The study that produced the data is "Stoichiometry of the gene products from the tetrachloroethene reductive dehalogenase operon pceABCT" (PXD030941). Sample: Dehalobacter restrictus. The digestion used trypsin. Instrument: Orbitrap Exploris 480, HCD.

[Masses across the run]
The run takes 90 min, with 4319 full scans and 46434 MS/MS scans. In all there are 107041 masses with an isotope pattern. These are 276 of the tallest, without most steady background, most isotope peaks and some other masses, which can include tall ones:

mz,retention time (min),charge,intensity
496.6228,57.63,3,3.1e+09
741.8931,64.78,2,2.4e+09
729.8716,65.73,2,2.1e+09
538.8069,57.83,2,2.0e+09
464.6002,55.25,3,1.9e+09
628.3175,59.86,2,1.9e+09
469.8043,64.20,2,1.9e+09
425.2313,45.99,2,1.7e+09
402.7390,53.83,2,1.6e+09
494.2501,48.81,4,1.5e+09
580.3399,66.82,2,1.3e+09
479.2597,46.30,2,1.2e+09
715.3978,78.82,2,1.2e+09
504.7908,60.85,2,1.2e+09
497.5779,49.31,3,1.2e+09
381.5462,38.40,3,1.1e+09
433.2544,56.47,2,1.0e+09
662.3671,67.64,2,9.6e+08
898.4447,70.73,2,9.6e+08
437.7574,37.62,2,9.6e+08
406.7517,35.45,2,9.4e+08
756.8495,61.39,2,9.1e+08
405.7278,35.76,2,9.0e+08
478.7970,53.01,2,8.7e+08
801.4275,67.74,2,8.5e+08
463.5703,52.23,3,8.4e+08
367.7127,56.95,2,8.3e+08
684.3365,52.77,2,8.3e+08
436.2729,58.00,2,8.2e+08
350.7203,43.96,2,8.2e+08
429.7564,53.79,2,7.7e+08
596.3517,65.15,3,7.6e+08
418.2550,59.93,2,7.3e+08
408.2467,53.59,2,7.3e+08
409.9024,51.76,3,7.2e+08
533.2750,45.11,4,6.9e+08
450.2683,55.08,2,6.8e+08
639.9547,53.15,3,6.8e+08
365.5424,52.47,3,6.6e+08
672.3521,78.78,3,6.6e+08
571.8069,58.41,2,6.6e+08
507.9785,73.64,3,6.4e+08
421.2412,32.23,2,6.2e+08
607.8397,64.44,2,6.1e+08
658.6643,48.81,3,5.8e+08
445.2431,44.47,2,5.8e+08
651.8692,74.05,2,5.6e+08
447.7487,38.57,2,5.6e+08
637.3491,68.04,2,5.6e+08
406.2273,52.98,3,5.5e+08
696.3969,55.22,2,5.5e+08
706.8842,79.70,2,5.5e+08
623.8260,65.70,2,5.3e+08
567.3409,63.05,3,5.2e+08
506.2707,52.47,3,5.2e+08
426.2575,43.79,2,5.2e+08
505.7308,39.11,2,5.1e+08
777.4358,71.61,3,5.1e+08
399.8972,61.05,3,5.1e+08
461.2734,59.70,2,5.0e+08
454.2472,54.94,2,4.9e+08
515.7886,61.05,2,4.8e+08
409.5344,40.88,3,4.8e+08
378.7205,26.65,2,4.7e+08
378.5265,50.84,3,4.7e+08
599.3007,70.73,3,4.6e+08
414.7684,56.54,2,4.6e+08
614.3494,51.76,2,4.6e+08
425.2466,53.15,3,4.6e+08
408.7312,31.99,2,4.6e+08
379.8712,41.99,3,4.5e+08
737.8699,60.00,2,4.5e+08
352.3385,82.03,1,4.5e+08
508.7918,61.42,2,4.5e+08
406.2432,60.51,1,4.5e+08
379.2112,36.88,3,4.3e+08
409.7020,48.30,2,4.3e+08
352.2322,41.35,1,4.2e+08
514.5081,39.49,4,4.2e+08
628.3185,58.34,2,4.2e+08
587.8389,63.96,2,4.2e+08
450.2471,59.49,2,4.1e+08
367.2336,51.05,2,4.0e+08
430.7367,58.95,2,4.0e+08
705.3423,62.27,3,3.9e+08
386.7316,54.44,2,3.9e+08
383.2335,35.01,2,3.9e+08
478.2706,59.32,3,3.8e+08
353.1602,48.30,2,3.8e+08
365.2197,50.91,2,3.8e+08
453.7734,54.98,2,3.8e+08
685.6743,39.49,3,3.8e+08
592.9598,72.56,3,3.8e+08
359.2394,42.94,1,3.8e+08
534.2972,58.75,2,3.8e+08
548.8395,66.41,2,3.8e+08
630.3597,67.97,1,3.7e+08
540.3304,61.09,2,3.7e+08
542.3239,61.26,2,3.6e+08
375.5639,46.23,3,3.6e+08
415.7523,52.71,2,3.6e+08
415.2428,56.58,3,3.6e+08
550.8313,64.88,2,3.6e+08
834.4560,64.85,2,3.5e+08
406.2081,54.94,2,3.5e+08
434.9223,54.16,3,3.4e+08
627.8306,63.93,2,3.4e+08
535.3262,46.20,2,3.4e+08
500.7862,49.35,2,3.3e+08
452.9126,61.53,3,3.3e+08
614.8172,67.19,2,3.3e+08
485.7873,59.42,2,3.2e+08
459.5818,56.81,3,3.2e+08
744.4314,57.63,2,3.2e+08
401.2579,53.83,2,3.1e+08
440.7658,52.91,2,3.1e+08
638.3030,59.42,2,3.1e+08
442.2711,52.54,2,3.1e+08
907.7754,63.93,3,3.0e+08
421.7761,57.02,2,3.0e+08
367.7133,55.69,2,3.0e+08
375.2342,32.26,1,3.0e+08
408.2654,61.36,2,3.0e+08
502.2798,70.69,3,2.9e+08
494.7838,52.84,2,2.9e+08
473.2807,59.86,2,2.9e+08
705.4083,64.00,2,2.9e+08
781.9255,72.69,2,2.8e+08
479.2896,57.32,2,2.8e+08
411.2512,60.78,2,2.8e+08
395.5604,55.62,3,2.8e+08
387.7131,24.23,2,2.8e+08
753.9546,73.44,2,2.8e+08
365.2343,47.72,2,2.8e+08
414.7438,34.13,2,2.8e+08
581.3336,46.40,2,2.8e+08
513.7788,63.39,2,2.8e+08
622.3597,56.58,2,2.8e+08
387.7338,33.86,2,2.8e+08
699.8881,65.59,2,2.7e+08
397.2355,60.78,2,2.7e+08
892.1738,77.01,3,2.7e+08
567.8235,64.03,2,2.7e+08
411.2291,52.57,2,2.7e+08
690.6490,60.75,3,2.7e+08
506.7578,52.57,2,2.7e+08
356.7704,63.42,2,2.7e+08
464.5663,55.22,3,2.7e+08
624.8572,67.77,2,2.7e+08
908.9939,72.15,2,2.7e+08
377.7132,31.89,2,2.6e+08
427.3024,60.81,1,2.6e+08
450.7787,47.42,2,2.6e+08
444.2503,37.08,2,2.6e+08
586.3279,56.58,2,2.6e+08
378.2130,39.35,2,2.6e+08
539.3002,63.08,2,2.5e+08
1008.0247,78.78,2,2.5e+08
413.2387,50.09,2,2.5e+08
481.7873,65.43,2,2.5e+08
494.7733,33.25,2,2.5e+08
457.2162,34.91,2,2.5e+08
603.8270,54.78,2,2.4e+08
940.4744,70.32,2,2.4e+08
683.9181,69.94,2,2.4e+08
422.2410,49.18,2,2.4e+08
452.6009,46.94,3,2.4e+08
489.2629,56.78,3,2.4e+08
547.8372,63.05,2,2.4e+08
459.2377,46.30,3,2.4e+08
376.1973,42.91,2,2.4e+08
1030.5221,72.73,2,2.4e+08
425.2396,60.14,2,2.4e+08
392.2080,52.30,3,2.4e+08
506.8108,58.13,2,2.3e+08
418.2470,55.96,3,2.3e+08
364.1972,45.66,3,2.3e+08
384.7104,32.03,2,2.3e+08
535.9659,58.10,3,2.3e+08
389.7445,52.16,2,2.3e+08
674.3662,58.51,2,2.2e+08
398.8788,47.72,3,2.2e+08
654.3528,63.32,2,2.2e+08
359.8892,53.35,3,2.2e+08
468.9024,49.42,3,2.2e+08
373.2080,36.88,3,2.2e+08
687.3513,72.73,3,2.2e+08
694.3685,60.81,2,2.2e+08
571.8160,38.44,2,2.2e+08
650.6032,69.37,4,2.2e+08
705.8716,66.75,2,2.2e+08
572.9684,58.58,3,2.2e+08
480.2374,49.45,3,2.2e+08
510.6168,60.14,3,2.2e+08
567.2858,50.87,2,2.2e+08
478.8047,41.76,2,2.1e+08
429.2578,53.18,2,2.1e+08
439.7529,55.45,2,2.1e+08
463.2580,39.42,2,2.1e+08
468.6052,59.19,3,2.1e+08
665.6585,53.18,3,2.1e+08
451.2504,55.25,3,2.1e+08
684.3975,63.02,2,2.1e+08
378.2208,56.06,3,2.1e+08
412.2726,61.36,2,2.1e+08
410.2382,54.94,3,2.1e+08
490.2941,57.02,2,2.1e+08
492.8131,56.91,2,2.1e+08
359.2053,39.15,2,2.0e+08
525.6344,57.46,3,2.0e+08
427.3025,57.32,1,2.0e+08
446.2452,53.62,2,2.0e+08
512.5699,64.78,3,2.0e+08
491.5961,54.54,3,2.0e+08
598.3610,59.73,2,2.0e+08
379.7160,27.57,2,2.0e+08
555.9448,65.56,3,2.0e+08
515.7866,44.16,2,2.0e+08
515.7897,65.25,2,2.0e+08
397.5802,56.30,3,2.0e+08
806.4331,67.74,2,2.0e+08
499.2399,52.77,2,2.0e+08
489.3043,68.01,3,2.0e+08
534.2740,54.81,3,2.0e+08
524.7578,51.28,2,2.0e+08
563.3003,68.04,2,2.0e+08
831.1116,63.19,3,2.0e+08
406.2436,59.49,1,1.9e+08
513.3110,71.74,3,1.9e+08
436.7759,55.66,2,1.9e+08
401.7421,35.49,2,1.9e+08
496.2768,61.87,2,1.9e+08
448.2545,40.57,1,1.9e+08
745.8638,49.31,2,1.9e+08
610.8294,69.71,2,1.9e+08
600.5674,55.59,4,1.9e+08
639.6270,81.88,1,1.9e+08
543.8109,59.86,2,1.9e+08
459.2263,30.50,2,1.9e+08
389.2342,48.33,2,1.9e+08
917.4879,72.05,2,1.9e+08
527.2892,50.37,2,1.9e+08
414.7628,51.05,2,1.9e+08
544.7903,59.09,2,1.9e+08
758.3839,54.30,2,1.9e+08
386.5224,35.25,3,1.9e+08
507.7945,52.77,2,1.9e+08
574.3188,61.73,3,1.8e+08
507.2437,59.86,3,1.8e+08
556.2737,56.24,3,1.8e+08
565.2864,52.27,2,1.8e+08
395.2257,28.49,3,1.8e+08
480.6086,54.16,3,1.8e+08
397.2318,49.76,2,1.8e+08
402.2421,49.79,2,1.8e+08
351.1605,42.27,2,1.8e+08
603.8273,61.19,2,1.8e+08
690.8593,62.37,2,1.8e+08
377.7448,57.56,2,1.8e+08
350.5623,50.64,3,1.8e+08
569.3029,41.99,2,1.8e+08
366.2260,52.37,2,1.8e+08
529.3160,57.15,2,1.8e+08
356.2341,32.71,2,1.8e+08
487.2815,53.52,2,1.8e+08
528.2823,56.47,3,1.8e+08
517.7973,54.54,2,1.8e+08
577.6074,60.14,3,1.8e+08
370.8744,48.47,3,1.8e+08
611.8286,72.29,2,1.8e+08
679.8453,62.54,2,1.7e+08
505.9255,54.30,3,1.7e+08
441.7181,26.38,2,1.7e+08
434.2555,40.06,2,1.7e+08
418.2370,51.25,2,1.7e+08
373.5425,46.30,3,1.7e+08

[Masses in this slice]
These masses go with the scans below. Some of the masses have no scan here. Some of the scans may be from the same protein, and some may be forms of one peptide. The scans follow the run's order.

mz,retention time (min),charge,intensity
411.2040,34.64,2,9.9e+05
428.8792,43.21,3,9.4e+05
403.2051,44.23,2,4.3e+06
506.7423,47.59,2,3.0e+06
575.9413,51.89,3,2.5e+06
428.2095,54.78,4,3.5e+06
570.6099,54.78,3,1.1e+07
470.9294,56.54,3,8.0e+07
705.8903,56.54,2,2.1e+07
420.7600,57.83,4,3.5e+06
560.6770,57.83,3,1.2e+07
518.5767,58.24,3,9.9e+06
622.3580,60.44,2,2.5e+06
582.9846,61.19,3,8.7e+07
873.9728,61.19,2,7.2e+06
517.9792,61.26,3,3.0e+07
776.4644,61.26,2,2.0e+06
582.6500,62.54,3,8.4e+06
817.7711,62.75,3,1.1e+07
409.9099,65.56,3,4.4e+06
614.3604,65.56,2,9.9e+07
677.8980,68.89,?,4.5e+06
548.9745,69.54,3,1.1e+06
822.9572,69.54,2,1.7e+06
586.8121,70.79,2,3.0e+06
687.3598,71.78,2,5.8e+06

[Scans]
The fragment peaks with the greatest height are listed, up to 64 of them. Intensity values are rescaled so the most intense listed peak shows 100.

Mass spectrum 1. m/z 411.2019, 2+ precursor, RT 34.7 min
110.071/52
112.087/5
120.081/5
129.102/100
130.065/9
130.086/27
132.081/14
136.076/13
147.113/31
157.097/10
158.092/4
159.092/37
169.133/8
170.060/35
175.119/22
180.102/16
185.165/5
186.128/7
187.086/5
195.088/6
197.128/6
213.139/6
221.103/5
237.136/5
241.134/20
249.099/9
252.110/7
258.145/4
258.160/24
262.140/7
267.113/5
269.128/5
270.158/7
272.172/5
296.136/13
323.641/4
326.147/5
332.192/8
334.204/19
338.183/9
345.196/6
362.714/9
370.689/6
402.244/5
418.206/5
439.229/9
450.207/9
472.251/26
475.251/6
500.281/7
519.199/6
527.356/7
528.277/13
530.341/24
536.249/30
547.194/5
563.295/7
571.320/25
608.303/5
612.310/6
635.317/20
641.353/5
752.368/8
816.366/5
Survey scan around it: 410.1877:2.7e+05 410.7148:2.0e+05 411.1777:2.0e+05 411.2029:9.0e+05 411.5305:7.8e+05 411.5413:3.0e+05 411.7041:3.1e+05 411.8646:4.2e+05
Candidate peptides:
#1 WVGM[Oxidation]GQK (prob. 98%)
Fragment assignments: 129.102 is y_1-H2O, 130.086 is y_1-NH3, 147.113 is y_1, 159.092 is immonium W, 258.145 is y_2-NH3, 258.160 is a_2, 332.192 is y_3, 472.251 is y_5-CH4SO, 536.249 is y_5, 571.320 is y_6-CH4SO, 635.317 is y_6

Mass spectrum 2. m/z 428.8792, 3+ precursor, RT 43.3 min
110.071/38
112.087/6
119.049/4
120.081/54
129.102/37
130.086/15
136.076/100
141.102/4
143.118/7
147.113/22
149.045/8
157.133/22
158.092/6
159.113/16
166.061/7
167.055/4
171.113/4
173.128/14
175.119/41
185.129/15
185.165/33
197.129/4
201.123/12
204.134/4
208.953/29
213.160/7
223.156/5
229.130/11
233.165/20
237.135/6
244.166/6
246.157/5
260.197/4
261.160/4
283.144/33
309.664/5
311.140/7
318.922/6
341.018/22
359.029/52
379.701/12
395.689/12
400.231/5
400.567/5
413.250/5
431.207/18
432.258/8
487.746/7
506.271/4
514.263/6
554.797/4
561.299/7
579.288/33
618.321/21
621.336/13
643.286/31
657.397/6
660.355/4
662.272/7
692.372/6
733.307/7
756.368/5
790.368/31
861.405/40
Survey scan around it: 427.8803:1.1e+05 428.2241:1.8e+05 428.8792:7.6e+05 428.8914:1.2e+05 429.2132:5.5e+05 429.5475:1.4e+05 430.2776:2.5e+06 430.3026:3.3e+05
Candidate peptides:
#1 YFIAGDGEERK (prob. 99%)
Fragment assignments: 112.087 is immonium R-NH3, 120.081 is immonium F, 129.102 is y_1-H2O, 130.086 is y_1-NH3, 136.076 is immonium Y, 147.113 is y_1, 283.144 is a_2, 309.664 is y_5++, 311.140 is b_2, 395.689 is y_7++, 431.207 is y_8++, 432.258 is y_3, 487.746 is y_9++, 561.299 is y_4, 618.321 is y_5, 790.368 is y_7, 861.405 is y_8

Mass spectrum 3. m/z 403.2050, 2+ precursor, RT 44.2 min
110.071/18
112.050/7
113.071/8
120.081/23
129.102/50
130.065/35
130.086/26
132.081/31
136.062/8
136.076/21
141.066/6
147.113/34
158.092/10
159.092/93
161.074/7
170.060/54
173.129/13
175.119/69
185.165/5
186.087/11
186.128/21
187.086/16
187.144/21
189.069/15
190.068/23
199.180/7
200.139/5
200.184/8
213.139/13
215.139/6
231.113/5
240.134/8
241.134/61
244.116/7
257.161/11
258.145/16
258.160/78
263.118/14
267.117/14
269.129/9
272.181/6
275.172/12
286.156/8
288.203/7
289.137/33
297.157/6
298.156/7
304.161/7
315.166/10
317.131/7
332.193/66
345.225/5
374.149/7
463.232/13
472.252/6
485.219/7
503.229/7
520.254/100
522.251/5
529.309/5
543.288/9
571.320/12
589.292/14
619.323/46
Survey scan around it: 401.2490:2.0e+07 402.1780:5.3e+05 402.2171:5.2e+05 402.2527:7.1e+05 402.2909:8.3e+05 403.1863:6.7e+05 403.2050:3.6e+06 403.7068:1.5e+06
Relative to scan 1, this peptide measures about 15.99 Da lighter. The peaks in common include scan 1's y_1 and y_3. Shifted by that mass: scan 1's y_5 to 520.254, y_6 to 619.323.
Candidate peptides:
#1 WVGMGQK (prob. 99%)
Fragment assignments: 129.102 is y_1-H2O, 130.086 is y_1-NH3, 147.113 is y_1, 159.092 is immonium W, 257.161 is y_2-H2O, 258.145 is y_2-NH3, 258.160 is a_2, 275.172 is y_2, 286.156 is b_2, 315.166 is y_3-NH3, 332.193 is y_3, 374.149 is internal GMGQ, 463.232 is y_4, 503.229 is y_5-NH3, 520.254 is y_5, 619.323 is y_6

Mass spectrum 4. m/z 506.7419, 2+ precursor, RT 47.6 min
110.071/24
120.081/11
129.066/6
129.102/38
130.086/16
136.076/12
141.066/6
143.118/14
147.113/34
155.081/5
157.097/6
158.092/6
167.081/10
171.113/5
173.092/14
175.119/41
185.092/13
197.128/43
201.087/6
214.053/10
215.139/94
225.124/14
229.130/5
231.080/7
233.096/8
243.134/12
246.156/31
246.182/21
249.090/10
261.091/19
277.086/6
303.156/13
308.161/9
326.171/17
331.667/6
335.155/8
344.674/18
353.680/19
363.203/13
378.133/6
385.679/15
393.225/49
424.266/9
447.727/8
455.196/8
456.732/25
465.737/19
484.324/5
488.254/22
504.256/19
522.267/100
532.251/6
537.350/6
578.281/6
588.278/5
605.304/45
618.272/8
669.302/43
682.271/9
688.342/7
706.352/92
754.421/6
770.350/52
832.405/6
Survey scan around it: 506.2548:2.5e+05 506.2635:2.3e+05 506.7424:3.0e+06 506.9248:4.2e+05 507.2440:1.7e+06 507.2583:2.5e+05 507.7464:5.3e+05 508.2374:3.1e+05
Candidate peptides:
#1 ELTM[Oxidation]EFAR (prob. 99%)
Fragment assignments: 120.081 is immonium F, 158.092 is y_1-NH3, 175.119 is y_1, 215.139 is a_2, 225.124 is b_2-H2O, 229.130 is y_2-NH3, 231.080 is internal TM[Oxidation]-H2O, 243.134 is b_2, 246.156 is y_2, 249.090 is internal TM[Oxidation], 277.086 is internal M[Oxidation]E, 303.156 is y_5-CH4SO++, 326.171 is b_3-H2O, 335.155 is y_5++, 353.680 is y_6-CH4SO++, 378.133 is internal TM[Oxidation]E, 385.679 is y_6++, 393.225 is y_3, 504.256 is y_4-H2O, 522.267 is y_4, 605.304 is y_5-CH4SO, 669.302 is y_5, 706.352 is y_6-CH4SO, 770.350 is y_6

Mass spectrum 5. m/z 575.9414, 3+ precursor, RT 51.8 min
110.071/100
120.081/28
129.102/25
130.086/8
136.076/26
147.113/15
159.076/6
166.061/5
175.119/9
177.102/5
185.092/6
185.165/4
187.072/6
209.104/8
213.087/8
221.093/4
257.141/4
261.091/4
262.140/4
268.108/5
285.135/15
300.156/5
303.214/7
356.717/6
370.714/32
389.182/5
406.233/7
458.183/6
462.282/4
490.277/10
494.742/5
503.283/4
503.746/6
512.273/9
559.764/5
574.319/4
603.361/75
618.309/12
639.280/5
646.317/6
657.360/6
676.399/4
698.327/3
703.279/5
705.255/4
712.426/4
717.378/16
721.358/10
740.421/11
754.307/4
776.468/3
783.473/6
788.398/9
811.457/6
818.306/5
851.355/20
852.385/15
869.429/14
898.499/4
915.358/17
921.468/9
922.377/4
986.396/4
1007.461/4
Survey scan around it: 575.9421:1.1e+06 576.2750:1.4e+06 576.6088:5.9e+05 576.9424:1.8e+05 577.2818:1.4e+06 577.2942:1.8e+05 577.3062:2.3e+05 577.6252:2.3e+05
Candidate peptides:
#1 RYGLLHAPDMYM[Oxidation]DK (prob. 55%)
#2 RYGLLHAPDM[Oxidation]YMDK (prob. 45%)
These differ only in where the modification sits.
Fragment assignments for the leading candidate: 110.071 is immonium H, 129.102 is y_1-H2O, 130.086 is y_1-NH3, 136.076 is immonium Y, 147.113 is y_1, 185.092 is internal PD-CO, 209.104 is internal HA, 213.087 is internal PD, 221.093 is internal YG, 262.140 is y_2, 370.714 is b_6++, 406.233 is b_7++, 458.183 is y_7++, 462.282 is a_4, 490.277 is b_4, 512.273 is b_9++, 603.361 is b_5, 639.280 is y_5-CH4SO, 703.279 is y_5, 712.426 is a_6, 740.421 is b_6, 754.307 is y_6-CH4SO, 811.457 is b_7, 818.306 is y_6, 851.355 is y_7-CH4SO, 915.358 is y_7, 986.396 is y_8

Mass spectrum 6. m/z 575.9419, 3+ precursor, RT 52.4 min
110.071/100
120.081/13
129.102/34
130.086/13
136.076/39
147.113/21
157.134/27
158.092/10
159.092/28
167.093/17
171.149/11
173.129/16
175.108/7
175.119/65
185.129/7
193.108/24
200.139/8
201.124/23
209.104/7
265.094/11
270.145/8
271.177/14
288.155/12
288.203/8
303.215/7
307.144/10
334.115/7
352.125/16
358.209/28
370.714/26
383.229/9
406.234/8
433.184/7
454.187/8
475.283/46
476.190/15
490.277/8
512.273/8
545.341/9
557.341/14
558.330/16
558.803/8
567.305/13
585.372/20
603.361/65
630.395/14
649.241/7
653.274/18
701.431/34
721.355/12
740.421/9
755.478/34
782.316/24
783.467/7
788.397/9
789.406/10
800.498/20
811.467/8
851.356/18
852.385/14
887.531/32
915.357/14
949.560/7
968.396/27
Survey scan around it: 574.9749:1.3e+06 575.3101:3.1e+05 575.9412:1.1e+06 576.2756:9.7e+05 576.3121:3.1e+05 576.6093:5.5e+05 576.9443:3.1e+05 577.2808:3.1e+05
Candidate peptides:
#1 RYGLLHAPDM[Oxidation]YMDK (prob. 45%)
#2 RYGLLHAPDMYM[Oxidation]DK (prob. 40%)
These differ only in where the modification sits.
Fragment assignments for the leading candidate: 110.071 is immonium H, 129.102 is y_1-H2O, 130.086 is y_1-NH3, 136.076 is immonium Y, 147.113 is y_1, 370.714 is b_6++, 406.234 is b_7++, 490.277 is b_4, 512.273 is b_9++, 603.361 is b_5, 740.421 is b_6, 851.356 is y_7-CH4SO, 915.357 is y_7

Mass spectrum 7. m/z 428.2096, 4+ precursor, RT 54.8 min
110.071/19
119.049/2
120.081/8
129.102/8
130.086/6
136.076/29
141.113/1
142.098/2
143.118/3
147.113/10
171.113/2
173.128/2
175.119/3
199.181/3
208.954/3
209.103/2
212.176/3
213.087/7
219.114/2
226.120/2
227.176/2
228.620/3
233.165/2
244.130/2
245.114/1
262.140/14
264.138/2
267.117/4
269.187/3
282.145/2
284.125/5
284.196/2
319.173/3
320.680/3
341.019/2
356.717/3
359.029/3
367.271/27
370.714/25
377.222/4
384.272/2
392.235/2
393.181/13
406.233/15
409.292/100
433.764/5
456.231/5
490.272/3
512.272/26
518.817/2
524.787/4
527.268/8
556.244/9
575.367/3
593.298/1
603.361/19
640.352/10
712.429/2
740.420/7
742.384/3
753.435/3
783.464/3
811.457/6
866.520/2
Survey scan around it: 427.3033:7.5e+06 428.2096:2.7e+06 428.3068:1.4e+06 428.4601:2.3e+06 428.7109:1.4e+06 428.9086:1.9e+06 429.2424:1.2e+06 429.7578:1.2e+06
Candidate peptides:
#1 RYGLLHAPDMYMDK (prob. 99%)
Fragment assignments: 110.071 is immonium H, 129.102 is y_1-H2O, 130.086 is y_1-NH3, 136.076 is immonium Y, 143.118 is internal GL-CO, 147.113 is y_1, 171.113 is internal GL, 199.181 is internal LL-CO, 209.103 is internal HA, 213.087 is internal PD, 227.176 is internal LL, 244.130 is y_2-H2O, 245.114 is y_2-NH3, 262.140 is y_2, 284.125 is internal APD, 284.196 is internal GLL, 370.714 is b_6++, 393.181 is y_3, 406.233 is b_7++, 490.272 is b_4, 512.272 is b_9++, 556.244 is y_4, 575.367 is a_5, 603.361 is b_5, 712.429 is a_6, 740.420 is b_6, 783.464 is a_7, 811.457 is b_7
Further peaks fit a co-eluting peptide: M[Oxidation]TGILILAHGSR (3+), giving 175.119 is y_1, 319.173 is y_3, 456.231 is y_4, 527.268 is y_5, 640.352 is y_6, 753.435 is y_7, 866.520 is y_8

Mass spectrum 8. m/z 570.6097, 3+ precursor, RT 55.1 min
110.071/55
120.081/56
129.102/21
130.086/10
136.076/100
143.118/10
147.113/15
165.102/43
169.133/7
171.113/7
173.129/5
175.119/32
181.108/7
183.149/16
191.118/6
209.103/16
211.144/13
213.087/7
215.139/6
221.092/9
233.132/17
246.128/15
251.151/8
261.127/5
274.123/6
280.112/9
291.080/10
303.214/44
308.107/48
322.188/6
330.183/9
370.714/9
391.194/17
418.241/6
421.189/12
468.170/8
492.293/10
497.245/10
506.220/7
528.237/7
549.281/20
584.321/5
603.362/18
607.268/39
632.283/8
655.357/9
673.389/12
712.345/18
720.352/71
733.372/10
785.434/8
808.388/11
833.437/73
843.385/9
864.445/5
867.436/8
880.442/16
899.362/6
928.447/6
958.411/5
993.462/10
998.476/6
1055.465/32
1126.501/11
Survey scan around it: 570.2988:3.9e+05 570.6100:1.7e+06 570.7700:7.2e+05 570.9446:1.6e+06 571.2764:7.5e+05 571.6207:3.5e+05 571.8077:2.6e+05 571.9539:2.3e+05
Candidate peptides: unidentified
Seems to contain ions of: FC[Carbamidomethyl]IITDTDR (2+), giving 175.119 is y_1, 308.107 is b_2, 391.194 is y_3, 421.189 is b_3, 506.220 is y_4, 607.268 is y_5, 720.352 is y_6, 833.437 is y_7, 993.462 is y_8

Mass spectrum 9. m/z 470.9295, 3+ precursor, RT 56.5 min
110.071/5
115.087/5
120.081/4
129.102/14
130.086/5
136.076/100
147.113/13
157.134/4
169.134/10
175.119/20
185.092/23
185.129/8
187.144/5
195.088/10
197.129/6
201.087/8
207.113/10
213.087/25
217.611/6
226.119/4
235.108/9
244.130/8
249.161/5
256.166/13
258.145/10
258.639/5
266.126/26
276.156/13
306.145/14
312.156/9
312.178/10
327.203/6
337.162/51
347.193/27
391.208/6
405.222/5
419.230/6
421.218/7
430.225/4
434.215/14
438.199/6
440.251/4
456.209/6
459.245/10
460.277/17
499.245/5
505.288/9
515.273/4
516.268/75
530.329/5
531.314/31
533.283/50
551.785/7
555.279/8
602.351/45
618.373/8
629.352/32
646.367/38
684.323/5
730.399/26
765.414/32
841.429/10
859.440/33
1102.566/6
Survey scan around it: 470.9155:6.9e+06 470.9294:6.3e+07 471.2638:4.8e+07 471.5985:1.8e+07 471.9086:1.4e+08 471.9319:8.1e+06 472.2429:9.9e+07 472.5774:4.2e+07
Candidate peptides:
#1 GHAAPVLYAALAEK (prob. 99%)
Fragment assignments: 110.071 is immonium H, 129.102 is y_1-H2O, 130.086 is y_1-NH3, 136.076 is immonium Y, 147.113 is y_1, 157.134 is internal AL-CO, 169.134 is internal PV-CO, 185.129 is internal AL, 195.088 is b_2, 197.129 is internal PV, 201.087 is internal AE, 207.113 is internal YA-CO, 217.611 is b_5++, 235.108 is internal YA, 256.166 is internal AAL, 258.145 is y_2-H2O, 266.126 is b_3, 276.156 is y_2, 306.145 is internal YAA, 327.203 is internal AALA, 337.162 is b_4, 347.193 is y_3, 405.222 is b_8++, 419.230 is internal LYAA, 434.215 is b_5, 460.277 is y_4, 505.288 is a_6, 515.273 is b_6-H2O, 531.314 is y_5, 533.283 is b_6, 602.351 is y_6, 618.373 is a_7, 646.367 is b_7, 765.414 is y_7
Further peaks fit a co-eluting peptide: DPVSGVETLGFHR (3+), giving 175.119 is y_1, 213.087 is b_2, 312.156 is b_3, 312.178 is y_2, 456.209 is b_5, 459.245 is y_3, 516.268 is y_4, 555.279 is b_6, 629.352 is y_5, 684.323 is b_7, 730.399 is y_6, 859.440 is y_7, 1102.566 is y_10

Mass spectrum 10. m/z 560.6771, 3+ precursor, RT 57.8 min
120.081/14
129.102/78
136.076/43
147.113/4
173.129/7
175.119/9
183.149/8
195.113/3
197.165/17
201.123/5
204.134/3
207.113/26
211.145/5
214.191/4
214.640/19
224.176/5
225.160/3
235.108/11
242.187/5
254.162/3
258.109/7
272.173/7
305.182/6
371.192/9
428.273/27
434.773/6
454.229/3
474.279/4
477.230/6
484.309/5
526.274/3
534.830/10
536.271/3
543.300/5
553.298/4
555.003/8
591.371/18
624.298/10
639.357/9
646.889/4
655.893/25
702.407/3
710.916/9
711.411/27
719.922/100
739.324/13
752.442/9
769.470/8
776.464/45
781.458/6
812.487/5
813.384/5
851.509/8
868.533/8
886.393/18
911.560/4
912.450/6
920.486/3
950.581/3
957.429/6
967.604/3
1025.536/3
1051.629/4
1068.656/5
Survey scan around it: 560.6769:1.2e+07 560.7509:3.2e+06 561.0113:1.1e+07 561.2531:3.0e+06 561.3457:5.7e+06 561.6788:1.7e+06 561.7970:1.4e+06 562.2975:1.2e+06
Candidate peptides:
#1 KIQELTVVILDRPR (prob. 99%)
Fragment assignments: 173.129 is internal TV-CO, 175.119 is y_1, 201.123 is internal TV, 214.191 is a_2, 214.640 is y_3++, 224.176 is b_2-H2O, 225.160 is b_2-NH3, 242.187 is b_2, 254.162 is y_2-H2O, 258.109 is internal QE, 272.173 is y_2, 371.192 is internal IQE, 428.273 is y_3, 434.773 is y_7++, 484.309 is y_8++, 526.274 is y_4-NH3, 534.830 is y_9++, 543.300 is y_4, 555.003 is precursor-NH3+++, 591.371 is y_10++, 639.357 is y_5-NH3, 646.889 is y_11-H2O++, 655.893 is y_11++, 710.916 is y_12-H2O++, 711.411 is y_12-NH3++, 719.922 is y_12++, 752.442 is y_6-NH3, 769.470 is y_6, 776.464 is y_13++, 812.487 is b_7, 851.509 is y_7-NH3, 868.533 is y_7, 911.560 is b_8, 950.581 is y_8-NH3, 967.604 is y_8, 1051.629 is y_9-NH3, 1068.656 is y_9
Further peaks fit a co-eluting peptide: YAFDFGDTGK (2+), giving 147.113 is y_1, 204.134 is y_2, 235.108 is b_2, 305.182 is y_3, 477.230 is y_5, 624.298 is y_6, 739.324 is y_7, 886.393 is y_8, 957.429 is y_9

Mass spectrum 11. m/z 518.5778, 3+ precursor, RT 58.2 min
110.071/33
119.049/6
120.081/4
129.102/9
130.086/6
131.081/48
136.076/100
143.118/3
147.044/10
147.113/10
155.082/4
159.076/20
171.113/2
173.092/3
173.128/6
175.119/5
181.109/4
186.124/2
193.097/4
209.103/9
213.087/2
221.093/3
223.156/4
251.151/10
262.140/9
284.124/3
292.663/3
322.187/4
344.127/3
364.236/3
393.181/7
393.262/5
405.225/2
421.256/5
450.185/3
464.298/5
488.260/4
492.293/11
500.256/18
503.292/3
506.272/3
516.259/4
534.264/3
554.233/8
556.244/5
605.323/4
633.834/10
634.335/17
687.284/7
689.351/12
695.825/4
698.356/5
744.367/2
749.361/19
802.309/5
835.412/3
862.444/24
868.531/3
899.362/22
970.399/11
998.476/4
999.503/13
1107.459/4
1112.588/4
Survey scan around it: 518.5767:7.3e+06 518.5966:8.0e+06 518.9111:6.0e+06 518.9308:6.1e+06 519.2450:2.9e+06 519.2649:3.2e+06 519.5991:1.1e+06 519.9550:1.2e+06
Relative to scan 7, this peptide measures about 156.10 Da lighter. Shared peaks include that scan's y_1, y_2, y_3 and y_4. Shifted by that mass, divided by the ion's charge: scan 7's b_6++ to 292.663 (b_5++ here).
Candidate peptides:
#1 YGLLHAPDMYMDK (prob. 99%)
Fragment assignments: 110.071 is immonium H, 129.102 is y_1-H2O, 130.086 is y_1-NH3, 136.076 is immonium Y, 143.118 is internal GL-CO, 147.113 is y_1, 171.113 is internal GL, 181.109 is internal HA-CO, 193.097 is a_2, 209.103 is internal HA, 213.087 is internal PD, 221.093 is b_2, 223.156 is internal LH-CO, 251.151 is internal LH, 262.140 is y_2, 284.124 is internal APD, 292.663 is b_5++, 322.187 is internal LHA, 344.127 is internal PDM, 364.236 is internal LLH, 393.181 is y_3, 421.256 is internal GLLH, 450.185 is y_7++, 554.233 is y_9++, 556.244 is y_4, 687.284 is y_5, 695.825 is y_12++, 802.309 is y_6, 899.362 is y_7, 970.399 is y_8, 998.476 is b_9, 1107.459 is y_9

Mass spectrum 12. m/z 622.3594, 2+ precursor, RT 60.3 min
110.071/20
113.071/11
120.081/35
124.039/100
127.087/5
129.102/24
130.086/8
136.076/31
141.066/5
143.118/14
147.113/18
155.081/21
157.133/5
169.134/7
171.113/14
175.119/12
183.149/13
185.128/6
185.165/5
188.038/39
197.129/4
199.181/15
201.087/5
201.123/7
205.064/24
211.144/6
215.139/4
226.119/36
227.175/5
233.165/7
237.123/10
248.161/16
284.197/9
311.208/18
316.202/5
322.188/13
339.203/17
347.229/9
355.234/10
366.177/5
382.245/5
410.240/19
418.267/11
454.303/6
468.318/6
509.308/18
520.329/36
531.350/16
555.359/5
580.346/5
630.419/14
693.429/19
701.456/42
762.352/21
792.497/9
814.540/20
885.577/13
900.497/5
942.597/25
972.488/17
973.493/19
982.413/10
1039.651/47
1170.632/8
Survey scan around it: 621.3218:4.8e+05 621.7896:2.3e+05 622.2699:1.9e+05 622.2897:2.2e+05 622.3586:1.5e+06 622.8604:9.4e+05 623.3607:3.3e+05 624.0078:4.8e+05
Candidate peptides:
#1 GM[Oxidation]PGAIAVLAVTK (prob. 99%)
Fragment assignments: 129.102 is y_1-H2O, 130.086 is y_1-NH3, 141.066 is b_2-CH4SO, 147.113 is y_1, 205.064 is b_2, 226.119 is internal PGA, 248.161 is y_2, 284.197 is internal IAV, 339.203 is internal PGAI, 347.229 is y_3, 355.234 is internal AIAV, 366.177 is b_5-CH4SO, 410.240 is internal PGAIA, 418.267 is y_4, 509.308 is internal PGAIAV, 520.329 is y_11++, 531.350 is y_5, 630.419 is y_6, 701.456 is y_7, 814.540 is y_8, 885.577 is y_9, 942.597 is y_10, 1039.651 is y_11

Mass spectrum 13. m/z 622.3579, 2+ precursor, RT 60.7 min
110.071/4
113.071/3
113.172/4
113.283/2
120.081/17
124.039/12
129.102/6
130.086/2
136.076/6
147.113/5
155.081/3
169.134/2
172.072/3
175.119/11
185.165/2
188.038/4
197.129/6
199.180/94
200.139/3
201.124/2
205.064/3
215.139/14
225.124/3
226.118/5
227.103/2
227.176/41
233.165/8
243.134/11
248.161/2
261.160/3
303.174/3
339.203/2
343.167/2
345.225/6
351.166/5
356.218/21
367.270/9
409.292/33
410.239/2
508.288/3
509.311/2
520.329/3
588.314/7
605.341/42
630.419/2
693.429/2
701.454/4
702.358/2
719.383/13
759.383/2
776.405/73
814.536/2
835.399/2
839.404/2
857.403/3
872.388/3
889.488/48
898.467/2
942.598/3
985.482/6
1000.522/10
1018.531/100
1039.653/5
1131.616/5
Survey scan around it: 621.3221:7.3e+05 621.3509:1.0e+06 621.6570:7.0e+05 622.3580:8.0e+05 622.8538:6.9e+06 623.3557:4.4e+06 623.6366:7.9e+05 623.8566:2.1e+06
The same precursor as scan 12 and at about the same time. Recurring here: that scan's y_1, y_2, y_6, y_7, y_8, y_10, y_11 and y_11++.
Candidate peptides:
#1 GM[Oxidation]PGAIAVLAVTK (prob. 90%)
Fragment assignments: 129.102 is y_1-H2O, 130.086 is y_1-NH3, 147.113 is y_1, 205.064 is b_2, 248.161 is y_2, 520.329 is y_11++, 630.419 is y_6, 701.454 is y_7, 814.536 is y_8, 942.598 is y_10, 1039.653 is y_11

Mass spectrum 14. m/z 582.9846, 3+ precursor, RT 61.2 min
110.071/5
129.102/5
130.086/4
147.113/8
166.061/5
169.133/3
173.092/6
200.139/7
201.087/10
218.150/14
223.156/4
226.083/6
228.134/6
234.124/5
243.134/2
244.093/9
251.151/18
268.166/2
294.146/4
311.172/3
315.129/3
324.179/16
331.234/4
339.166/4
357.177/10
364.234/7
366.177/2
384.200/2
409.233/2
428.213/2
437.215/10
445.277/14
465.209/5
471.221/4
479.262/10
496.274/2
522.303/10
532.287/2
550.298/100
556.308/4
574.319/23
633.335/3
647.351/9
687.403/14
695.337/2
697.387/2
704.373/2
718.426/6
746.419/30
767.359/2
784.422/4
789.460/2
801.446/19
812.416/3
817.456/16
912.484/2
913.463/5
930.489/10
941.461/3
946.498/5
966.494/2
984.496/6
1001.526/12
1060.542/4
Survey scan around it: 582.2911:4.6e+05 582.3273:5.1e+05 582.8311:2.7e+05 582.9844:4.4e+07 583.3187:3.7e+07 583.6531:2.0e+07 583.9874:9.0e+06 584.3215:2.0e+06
Candidate peptides:
#1 IHLDAPVAENLENIAK (prob. 99%)
Fragment assignments: 110.071 is immonium H, 129.102 is y_1-H2O, 130.086 is y_1-NH3, 147.113 is y_1, 173.092 is internal AE-CO, 200.139 is y_2-H2O, 201.087 is internal AE, 218.150 is y_2, 223.156 is a_2, 226.083 is internal EN-H2O, 228.134 is internal NL, 243.134 is internal LE, 244.093 is internal EN, 251.151 is b_2, 268.166 is internal APV, 315.129 is internal AEN, 324.179 is b_6++, 331.234 is y_3, 339.166 is internal ENL-H2O, 357.177 is internal ENL, 364.234 is b_3, 366.177 is internal HLD, 409.233 is b_8++, 428.213 is internal AENL, 437.215 is internal HLDA, 445.277 is y_4, 471.221 is internal NLEN, 479.262 is b_4, 522.303 is a_5, 532.287 is b_5-H2O, 550.298 is b_5, 556.308 is y_5-H2O, 574.319 is y_5, 647.351 is b_6, 687.403 is y_6, 718.426 is a_7, 746.419 is b_7, 784.422 is y_7-NH3, 789.460 is a_8, 801.446 is y_7, 817.456 is b_8, 912.484 is y_8-H2O, 913.463 is y_8-NH3, 930.489 is y_8, 946.498 is b_9, 984.496 is y_9-NH3, 1001.526 is y_9, 1060.542 is b_10

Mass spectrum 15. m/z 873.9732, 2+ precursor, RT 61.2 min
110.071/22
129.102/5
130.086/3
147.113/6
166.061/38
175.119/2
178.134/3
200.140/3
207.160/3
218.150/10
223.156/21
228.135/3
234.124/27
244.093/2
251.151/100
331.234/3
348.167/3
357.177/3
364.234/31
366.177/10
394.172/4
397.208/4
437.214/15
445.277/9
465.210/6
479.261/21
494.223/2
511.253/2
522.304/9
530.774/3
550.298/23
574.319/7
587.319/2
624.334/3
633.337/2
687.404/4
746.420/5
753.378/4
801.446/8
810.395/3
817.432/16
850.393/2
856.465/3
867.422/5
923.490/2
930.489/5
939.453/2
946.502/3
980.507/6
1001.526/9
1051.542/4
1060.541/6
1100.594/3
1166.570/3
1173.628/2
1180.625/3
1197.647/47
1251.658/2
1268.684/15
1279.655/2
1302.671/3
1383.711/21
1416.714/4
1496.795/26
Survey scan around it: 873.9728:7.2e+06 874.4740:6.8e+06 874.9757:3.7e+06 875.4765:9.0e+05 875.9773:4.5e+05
The same neutral mass as scan 14, in a different charge state and at about the same time. The peaks in common include scan 14's y_2, y_3, y_4, y_5, y_6, y_7, y_8 and y_9.
Candidate peptides:
#1 IHLDAPVAENLENIAK (prob. 99%)
Fragment assignments: 110.071 is immonium H, 129.102 is y_1-H2O, 130.086 is y_1-NH3, 147.113 is y_1, 200.140 is y_2-H2O, 218.150 is y_2, 223.156 is a_2, 228.135 is internal NL, 244.093 is internal EN, 251.151 is b_2, 331.234 is y_3, 357.177 is internal ENL, 364.234 is b_3, 366.177 is internal HLD, 397.208 is internal LDAP, 437.214 is internal HLDA, 445.277 is y_4, 479.261 is b_4, 511.253 is internal PVAEN, 522.304 is a_5, 530.774 is b_10++, 550.298 is b_5, 574.319 is y_5, 587.319 is b_11++, 624.334 is internal PVAENL, 687.404 is y_6, 746.420 is b_7, 801.446 is y_7, 817.432 is y_15++, 930.489 is y_8, 946.502 is b_9, 1001.526 is y_9, 1060.541 is b_10, 1100.594 is y_10, 1173.628 is b_11, 1180.625 is y_11-NH3, 1197.647 is y_11, 1251.658 is y_12-NH3, 1268.684 is y_12, 1302.671 is b_12, 1383.711 is y_13, 1416.714 is b_13, 1496.795 is y_14

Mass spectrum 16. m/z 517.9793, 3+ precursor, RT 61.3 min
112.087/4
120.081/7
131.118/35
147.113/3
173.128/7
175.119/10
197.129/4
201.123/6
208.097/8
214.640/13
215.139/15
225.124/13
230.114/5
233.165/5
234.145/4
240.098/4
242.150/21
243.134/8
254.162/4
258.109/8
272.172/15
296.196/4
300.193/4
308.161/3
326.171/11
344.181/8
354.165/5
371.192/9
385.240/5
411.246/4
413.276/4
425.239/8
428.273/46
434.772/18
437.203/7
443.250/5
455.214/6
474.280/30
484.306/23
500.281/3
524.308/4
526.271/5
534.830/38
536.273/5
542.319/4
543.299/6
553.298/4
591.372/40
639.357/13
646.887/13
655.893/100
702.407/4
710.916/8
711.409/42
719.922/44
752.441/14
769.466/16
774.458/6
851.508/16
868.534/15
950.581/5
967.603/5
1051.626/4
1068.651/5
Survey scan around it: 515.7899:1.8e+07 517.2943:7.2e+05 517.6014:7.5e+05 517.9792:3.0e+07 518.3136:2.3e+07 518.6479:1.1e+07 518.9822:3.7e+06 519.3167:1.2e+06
Against scan 10, this peptide measures about 128.09 Da lighter. Shared peaks include scan 10's y_7++, y_8, y_8++, y_9, y_9++, y_10++, y_11++ and y_12++.
Candidate peptides:
#1 IQELTVVILDRPR (prob. 99%)
Fragment assignments: 112.087 is immonium R-NH3, 173.128 is internal TV-CO, 175.119 is y_1, 197.129 is internal LT-H2O, 201.123 is internal TV, 214.640 is y_3++, 215.139 is internal LT, 225.124 is b_2-NH3, 230.114 is internal QE-CO, 240.098 is internal QE-H2O, 242.150 is b_2, 243.134 is internal EL, 254.162 is y_2-H2O, 258.109 is internal QE, 272.172 is y_2, 300.193 is internal TVV, 326.171 is internal ELT-H2O, 344.181 is internal ELT, 354.165 is b_3-NH3, 371.192 is b_3, 385.240 is y_6++, 411.246 is y_3-NH3, 413.276 is internal LTVV, 428.273 is y_3, 434.772 is y_7++, 443.250 is internal ELTV, 484.306 is y_8++, 526.271 is y_4-NH3, 534.830 is y_9++, 543.299 is y_4, 591.372 is y_10++, 639.357 is y_5-NH3, 646.887 is y_11-H2O++, 655.893 is y_11++, 710.916 is y_12-H2O++, 711.409 is y_12-NH3++, 719.922 is y_12++, 752.441 is y_6-NH3, 769.466 is y_6, 851.508 is y_7-NH3, 868.534 is y_7, 950.581 is y_8-NH3, 967.603 is y_8, 1051.626 is y_9-NH3, 1068.651 is y_9

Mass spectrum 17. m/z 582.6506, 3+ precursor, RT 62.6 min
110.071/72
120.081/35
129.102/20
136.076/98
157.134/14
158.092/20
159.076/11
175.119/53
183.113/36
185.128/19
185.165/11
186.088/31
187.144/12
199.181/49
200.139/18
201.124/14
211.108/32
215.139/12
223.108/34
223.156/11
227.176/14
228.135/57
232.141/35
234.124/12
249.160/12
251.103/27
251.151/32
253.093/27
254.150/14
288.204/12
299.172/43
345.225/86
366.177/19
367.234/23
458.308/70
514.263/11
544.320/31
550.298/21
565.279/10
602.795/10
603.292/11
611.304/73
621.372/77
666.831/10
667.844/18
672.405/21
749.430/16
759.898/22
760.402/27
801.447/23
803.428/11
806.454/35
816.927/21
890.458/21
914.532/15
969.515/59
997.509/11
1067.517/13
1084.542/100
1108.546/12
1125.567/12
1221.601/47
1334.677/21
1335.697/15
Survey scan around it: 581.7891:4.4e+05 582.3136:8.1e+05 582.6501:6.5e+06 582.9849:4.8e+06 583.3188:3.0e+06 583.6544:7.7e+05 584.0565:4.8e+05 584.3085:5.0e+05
Candidate peptides:
#1 LNAILHDYGQYIIGR (prob. 99%)
Fragment assignments: 110.071 is immonium H, 136.076 is immonium Y, 157.134 is internal AI-CO, 158.092 is y_1-NH3, 175.119 is y_1, 185.128 is internal AI, 186.088 is internal NA, 199.181 is internal IL-CO, 200.139 is a_2, 211.108 is b_2-NH3, 223.156 is internal LH-CO, 227.176 is internal IL, 228.135 is b_2, 232.141 is y_2, 251.151 is internal LH, 253.093 is internal HD, 299.172 is b_3, 345.225 is y_3, 366.177 is internal LHD, 458.308 is y_4, 602.795 is y_10-NH3++, 603.292 is y_10-NH3++ 13C, 611.304 is y_10++, 621.372 is y_5, 667.844 is y_11++, 749.430 is y_6, 760.402 is b_7-NH3, 806.454 is y_7, 816.927 is y_14++, 969.515 is y_8, 997.509 is b_9, 1067.517 is y_9-NH3, 1084.542 is y_9, 1108.546 is b_10-NH3, 1125.567 is b_10, 1221.601 is y_10, 1334.677 is y_11

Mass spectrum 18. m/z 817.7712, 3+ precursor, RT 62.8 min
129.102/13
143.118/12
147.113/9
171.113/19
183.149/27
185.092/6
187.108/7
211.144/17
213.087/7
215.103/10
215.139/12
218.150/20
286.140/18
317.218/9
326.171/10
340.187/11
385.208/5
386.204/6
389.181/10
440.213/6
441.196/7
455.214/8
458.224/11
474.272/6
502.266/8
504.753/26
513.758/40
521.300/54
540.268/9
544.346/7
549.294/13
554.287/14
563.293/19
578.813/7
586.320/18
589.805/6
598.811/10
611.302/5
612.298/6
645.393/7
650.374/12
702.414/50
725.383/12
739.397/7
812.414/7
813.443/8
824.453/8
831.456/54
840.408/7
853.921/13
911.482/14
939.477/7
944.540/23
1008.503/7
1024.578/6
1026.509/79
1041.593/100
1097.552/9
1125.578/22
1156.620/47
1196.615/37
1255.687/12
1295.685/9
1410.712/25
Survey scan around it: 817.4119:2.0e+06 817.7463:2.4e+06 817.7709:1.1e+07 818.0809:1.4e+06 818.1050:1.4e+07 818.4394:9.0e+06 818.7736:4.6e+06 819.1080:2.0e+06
Candidate peptides:
#1 LGTGEKPEVDVAVDPLEGTNLVAK (prob. 99%)
Fragment assignments: 129.102 is y_1-H2O, 143.118 is a_2, 147.113 is y_1, 171.113 is b_2, 183.149 is internal PL-CO, 185.092 is internal DP-CO, 187.108 is internal VD-CO, 211.144 is internal PL, 213.087 is internal DP, 215.103 is internal VD, 218.150 is y_2, 286.140 is internal DVA, 317.218 is y_3, 326.171 is internal PEV, 340.187 is internal PLE, 385.208 is internal VDVA, 386.204 is internal GTNL, 440.213 is b_5-H2O, 441.196 is internal PEVD, 455.214 is internal DPLE, 458.224 is b_5, 504.753 is b_10-H2O++, 513.758 is b_10++, 521.300 is y_10++, 540.268 is internal PEVDV, 544.346 is y_5, 554.287 is b_11-H2O++, 563.293 is b_11++, 578.813 is y_11++, 586.320 is b_6, 589.805 is b_12-H2O++, 598.811 is b_12++, 611.302 is internal PEVDVA, 612.298 is internal PLEGTN, 645.393 is y_6, 702.414 is y_7, 812.414 is b_8, 813.443 is y_8-H2O, 831.456 is y_8, 911.482 is b_9, 944.540 is y_9, 1008.503 is b_10-H2O, 1026.509 is b_10, 1041.593 is y_10, 1125.578 is b_11, 1156.620 is y_11, 1196.615 is b_12, 1255.687 is y_12, 1295.685 is b_13, 1410.712 is b_14

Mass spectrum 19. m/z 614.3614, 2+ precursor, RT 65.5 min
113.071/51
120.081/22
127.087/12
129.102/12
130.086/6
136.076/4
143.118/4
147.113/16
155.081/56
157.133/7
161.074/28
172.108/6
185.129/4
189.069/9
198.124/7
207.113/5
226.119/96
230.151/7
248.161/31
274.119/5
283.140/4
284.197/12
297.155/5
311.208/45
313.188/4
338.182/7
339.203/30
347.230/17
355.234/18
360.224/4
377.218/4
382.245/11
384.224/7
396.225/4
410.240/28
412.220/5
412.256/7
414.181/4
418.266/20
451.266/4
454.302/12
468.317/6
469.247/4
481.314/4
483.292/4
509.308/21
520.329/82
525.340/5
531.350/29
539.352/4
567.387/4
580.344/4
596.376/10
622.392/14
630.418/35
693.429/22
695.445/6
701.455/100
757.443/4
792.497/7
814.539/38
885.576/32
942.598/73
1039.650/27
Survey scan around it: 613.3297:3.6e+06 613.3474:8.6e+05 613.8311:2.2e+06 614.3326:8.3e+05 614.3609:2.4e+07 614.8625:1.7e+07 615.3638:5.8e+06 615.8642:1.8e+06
Compared with scan 13, the neutral mass is about 15.99 Da lighter. The peaks in common include scan 13's y_1, y_2, y_6, y_7, y_8, y_10, y_11 and y_11++. Shifted by that mass: scan 13's b_2 to 189.069.
Candidate peptides:
#1 GMPGAIAVLAVTK (prob. 99%)
Fragment assignments: 127.087 is internal PG-CO, 129.102 is y_1-H2O, 130.086 is y_1-NH3, 147.113 is y_1, 155.081 is internal PG, 157.133 is internal AI-CO, 161.074 is a_2, 185.129 is internal AI, 189.069 is b_2, 226.119 is internal PGA, 230.151 is y_2-H2O, 248.161 is y_2, 284.197 is internal IAV, 313.188 is internal GAIA, 339.203 is internal PGAI, 347.230 is y_3, 355.234 is internal AIAV, 410.240 is internal PGAIA, 414.181 is b_5, 418.266 is y_4, 509.308 is internal PGAIAV, 520.329 is y_11++, 531.350 is y_5, 630.418 is y_6, 701.455 is y_7, 814.539 is y_8, 885.576 is y_9, 942.598 is y_10, 1039.650 is y_11

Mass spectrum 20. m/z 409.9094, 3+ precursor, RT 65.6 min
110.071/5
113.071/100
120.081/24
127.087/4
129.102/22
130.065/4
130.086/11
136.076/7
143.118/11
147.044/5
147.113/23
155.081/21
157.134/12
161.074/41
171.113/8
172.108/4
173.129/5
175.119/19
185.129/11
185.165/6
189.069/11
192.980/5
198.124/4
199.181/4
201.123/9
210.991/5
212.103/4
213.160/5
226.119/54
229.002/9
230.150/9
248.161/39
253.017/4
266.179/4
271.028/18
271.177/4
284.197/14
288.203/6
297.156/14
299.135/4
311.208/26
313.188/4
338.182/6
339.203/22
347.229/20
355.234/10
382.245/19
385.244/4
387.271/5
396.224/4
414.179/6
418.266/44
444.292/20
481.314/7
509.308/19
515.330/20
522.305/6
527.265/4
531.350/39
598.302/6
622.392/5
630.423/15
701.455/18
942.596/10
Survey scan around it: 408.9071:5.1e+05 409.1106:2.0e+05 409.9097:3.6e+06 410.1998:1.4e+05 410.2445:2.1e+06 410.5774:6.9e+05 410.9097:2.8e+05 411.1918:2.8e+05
Same neutral mass as scan 19, at another charge and at about the same time. Recurring here: scan 19's y_1, y_2, y_3, y_4, y_5, y_6, y_7 and y_10.
Candidate peptides:
#1 GMPGAIAVLAVTK (prob. 99%)
Fragment assignments: 129.102 is y_1-H2O, 130.086 is y_1-NH3, 147.113 is y_1, 161.074 is a_2, 189.069 is b_2, 201.123 is y_4-NH3++, 226.119 is internal PGA, 230.150 is y_2-H2O, 248.161 is y_2, 266.179 is y_5++, 284.197 is internal IAV, 313.188 is internal GAIA, 339.203 is internal PGAI, 347.229 is y_3, 355.234 is internal AIAV, 385.244 is internal LAVT, 414.179 is b_5, 418.266 is y_4, 509.308 is internal PGAIAV, 527.265 is b_6, 531.350 is y_5, 598.302 is b_7, 630.423 is y_6, 701.455 is y_7, 942.596 is y_10

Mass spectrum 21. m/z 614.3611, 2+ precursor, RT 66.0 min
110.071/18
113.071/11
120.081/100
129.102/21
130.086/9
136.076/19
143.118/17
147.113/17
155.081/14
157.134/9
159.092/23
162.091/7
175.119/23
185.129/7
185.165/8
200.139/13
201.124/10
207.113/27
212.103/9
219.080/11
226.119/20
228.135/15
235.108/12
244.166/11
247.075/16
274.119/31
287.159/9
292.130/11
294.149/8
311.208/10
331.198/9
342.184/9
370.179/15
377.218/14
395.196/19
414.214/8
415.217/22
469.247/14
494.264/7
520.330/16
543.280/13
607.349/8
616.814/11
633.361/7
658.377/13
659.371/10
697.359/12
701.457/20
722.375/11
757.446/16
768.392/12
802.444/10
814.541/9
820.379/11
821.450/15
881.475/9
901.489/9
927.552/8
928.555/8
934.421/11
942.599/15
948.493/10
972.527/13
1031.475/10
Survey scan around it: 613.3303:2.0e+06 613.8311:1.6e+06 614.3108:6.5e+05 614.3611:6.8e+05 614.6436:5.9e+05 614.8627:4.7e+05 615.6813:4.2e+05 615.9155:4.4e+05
The same precursor as scan 19 and at about the same time. Shared peaks include scan 19's y_1, y_7, y_8, y_10 and y_11++.
Candidate peptides:
#1 GMPGAIAVLAVTK (prob. 90%)
Fragment assignments: 129.102 is y_1-H2O, 130.086 is y_1-NH3, 147.113 is y_1, 520.330 is y_11++, 701.457 is y_7, 814.541 is y_8, 942.599 is y_10
Further peaks fit a co-eluting peptide: FSGIVDLVTM[Oxidation]K (2+), giving 235.108 is b_2, 292.130 is b_3, 294.149 is y_2, 395.196 is y_3, 494.264 is y_4, 607.349 is y_5, 722.375 is y_6, 821.450 is y_7

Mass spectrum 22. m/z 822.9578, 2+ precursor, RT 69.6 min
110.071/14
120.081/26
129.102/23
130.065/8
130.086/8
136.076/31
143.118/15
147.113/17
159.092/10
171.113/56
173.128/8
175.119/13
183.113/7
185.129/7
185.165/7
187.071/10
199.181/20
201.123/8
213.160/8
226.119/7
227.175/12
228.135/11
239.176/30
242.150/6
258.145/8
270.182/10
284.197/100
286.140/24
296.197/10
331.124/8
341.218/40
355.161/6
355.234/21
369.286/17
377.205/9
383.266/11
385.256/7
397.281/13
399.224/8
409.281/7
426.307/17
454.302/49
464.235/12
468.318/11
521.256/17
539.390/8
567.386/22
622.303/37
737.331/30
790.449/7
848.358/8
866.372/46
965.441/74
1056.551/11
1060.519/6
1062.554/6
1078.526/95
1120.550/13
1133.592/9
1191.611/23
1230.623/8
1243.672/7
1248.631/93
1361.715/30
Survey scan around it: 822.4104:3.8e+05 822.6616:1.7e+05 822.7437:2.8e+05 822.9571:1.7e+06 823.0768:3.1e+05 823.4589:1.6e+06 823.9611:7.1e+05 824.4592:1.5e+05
Candidate peptides:
#1 VAIIGIIVEDTGSTEK (prob. 99%)
Fragment assignments: 129.102 is y_1-H2O, 130.086 is y_1-NH3, 143.118 is a_2, 147.113 is y_1, 171.113 is b_2, 185.129 is internal AI, 185.165 is internal IV-CO, 199.181 is internal II-CO, 213.160 is internal IV, 227.175 is internal II, 258.145 is y_2-H2O, 284.197 is b_3, 355.234 is internal AIIG, 369.286 is a_4, 377.205 is y_3, 383.266 is internal GIIV, 397.281 is b_4, 426.307 is a_5, 454.302 is b_5, 464.235 is y_4, 521.256 is y_5, 539.390 is a_6, 567.386 is b_6, 622.303 is y_6, 737.331 is y_7, 848.358 is y_8-H2O, 866.372 is y_8, 965.441 is y_9, 1060.519 is y_10-H2O, 1078.526 is y_10, 1191.611 is y_11, 1230.623 is y_12-H2O, 1248.631 is y_12, 1361.715 is y_13

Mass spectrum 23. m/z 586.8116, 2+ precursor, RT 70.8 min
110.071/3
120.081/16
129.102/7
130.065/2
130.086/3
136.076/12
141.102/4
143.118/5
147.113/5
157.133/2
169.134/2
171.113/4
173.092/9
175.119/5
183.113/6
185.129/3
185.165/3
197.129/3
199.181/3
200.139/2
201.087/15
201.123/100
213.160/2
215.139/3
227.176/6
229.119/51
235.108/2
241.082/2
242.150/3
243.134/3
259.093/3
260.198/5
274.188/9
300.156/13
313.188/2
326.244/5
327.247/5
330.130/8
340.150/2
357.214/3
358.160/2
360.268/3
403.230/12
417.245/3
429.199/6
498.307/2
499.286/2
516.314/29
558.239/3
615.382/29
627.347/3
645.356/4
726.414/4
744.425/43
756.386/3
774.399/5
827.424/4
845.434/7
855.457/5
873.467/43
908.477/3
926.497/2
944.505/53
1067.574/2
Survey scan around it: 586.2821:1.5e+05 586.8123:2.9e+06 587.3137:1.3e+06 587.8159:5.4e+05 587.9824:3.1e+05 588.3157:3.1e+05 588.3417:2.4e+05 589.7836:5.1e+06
Candidate peptides:
#1 DLAEEVLERV (prob. 99%)
Fragment assignments: 157.133 is internal LA-CO, 173.092 is internal AE-CO, 185.129 is internal LA, 185.165 is internal VL-CO, 201.087 is internal AE, 201.123 is a_2, 213.160 is internal VL, 215.139 is internal LE-CO, 229.119 is b_2, 241.082 is internal EE-H2O, 243.134 is internal LE, 259.093 is internal EE, 274.188 is y_2, 300.156 is b_3, 330.130 is internal AEE, 340.150 is internal EEV-H2O, 358.160 is internal EEV, 403.230 is y_3, 429.199 is b_4, 498.307 is y_4-H2O, 499.286 is y_4-NH3, 516.314 is y_4, 558.239 is b_5, 615.382 is y_5, 726.414 is y_6-H2O, 744.425 is y_6, 855.457 is y_7-H2O, 873.467 is y_7, 926.497 is y_8-H2O, 944.505 is y_8

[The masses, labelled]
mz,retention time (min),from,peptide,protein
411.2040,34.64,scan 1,WVGM[Oxidation]GQK,glpX
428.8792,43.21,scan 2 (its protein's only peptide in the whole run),YFIAGDGEERK,Glycosyltransferase (A0A857DL67) (rests on one peptide)
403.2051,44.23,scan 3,WVGMGQK,glpX
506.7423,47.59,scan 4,ELTM[Oxidation]EFAR,glpX
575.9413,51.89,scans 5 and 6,RYGLLHAPDMYM[Oxidation]DK (site uncertain),glpX
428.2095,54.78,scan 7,RYGLLHAPDMYMDK,glpX
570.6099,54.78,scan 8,unknown,-
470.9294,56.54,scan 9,GHAAPVLYAALAEK,-
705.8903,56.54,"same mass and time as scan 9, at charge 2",GHAAPVLYAALAEK,-
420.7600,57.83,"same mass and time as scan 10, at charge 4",KIQELTVVILDRPR,glpX
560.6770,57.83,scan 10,KIQELTVVILDRPR,glpX
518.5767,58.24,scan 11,YGLLHAPDMYMDK,glpX
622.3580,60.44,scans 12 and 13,GM[Oxidation]PGAIAVLAVTK,glpX
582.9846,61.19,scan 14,IHLDAPVAENLENIAK,glpX
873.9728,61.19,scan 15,IHLDAPVAENLENIAK,glpX
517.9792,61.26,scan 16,IQELTVVILDRPR,glpX
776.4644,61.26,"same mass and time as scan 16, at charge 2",IQELTVVILDRPR,glpX
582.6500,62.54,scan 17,LNAILHDYGQYIIGR,Iron-only hydrogenase system regulator (A0A857DH35)
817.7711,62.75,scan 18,LGTGEKPEVDVAVDPLEGTNLVAK,glpX
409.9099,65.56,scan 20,GMPGAIAVLAVTK,glpX
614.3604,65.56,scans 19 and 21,GMPGAIAVLAVTK,glpX
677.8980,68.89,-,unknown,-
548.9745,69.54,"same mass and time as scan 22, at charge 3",VAIIGIIVEDTGSTEK,Iron-only hydrogenase system regulator (A0A857DH35)
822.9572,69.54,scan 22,VAIIGIIVEDTGSTEK,Iron-only hydrogenase system regulator (A0A857DH35)
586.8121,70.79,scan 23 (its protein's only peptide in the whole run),DLAEEVLERV,Sporulation initiation inhibitor protein Soj (A0A857DKJ2) (rests on one peptide)
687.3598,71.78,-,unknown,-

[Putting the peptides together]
- Scans 1, 3, 4, 5, 6, 7, 10, 11, 12, 13, 14, 15, 16, 18, 19, 20 and 21: 9 peptides of Fructose-1,6-bisphosphatase (glpX, A0A857DK55). These scans cover residues 4-11, 23-29, 72-122, 133-148 and 153-166 of its 324 residues.
- Scans 17 and 22: 2 peptides of Iron-only hydrogenase system regulator (GQ588_03785, A0A857DH35). These scans cover residues 5-35 of its 96 residues.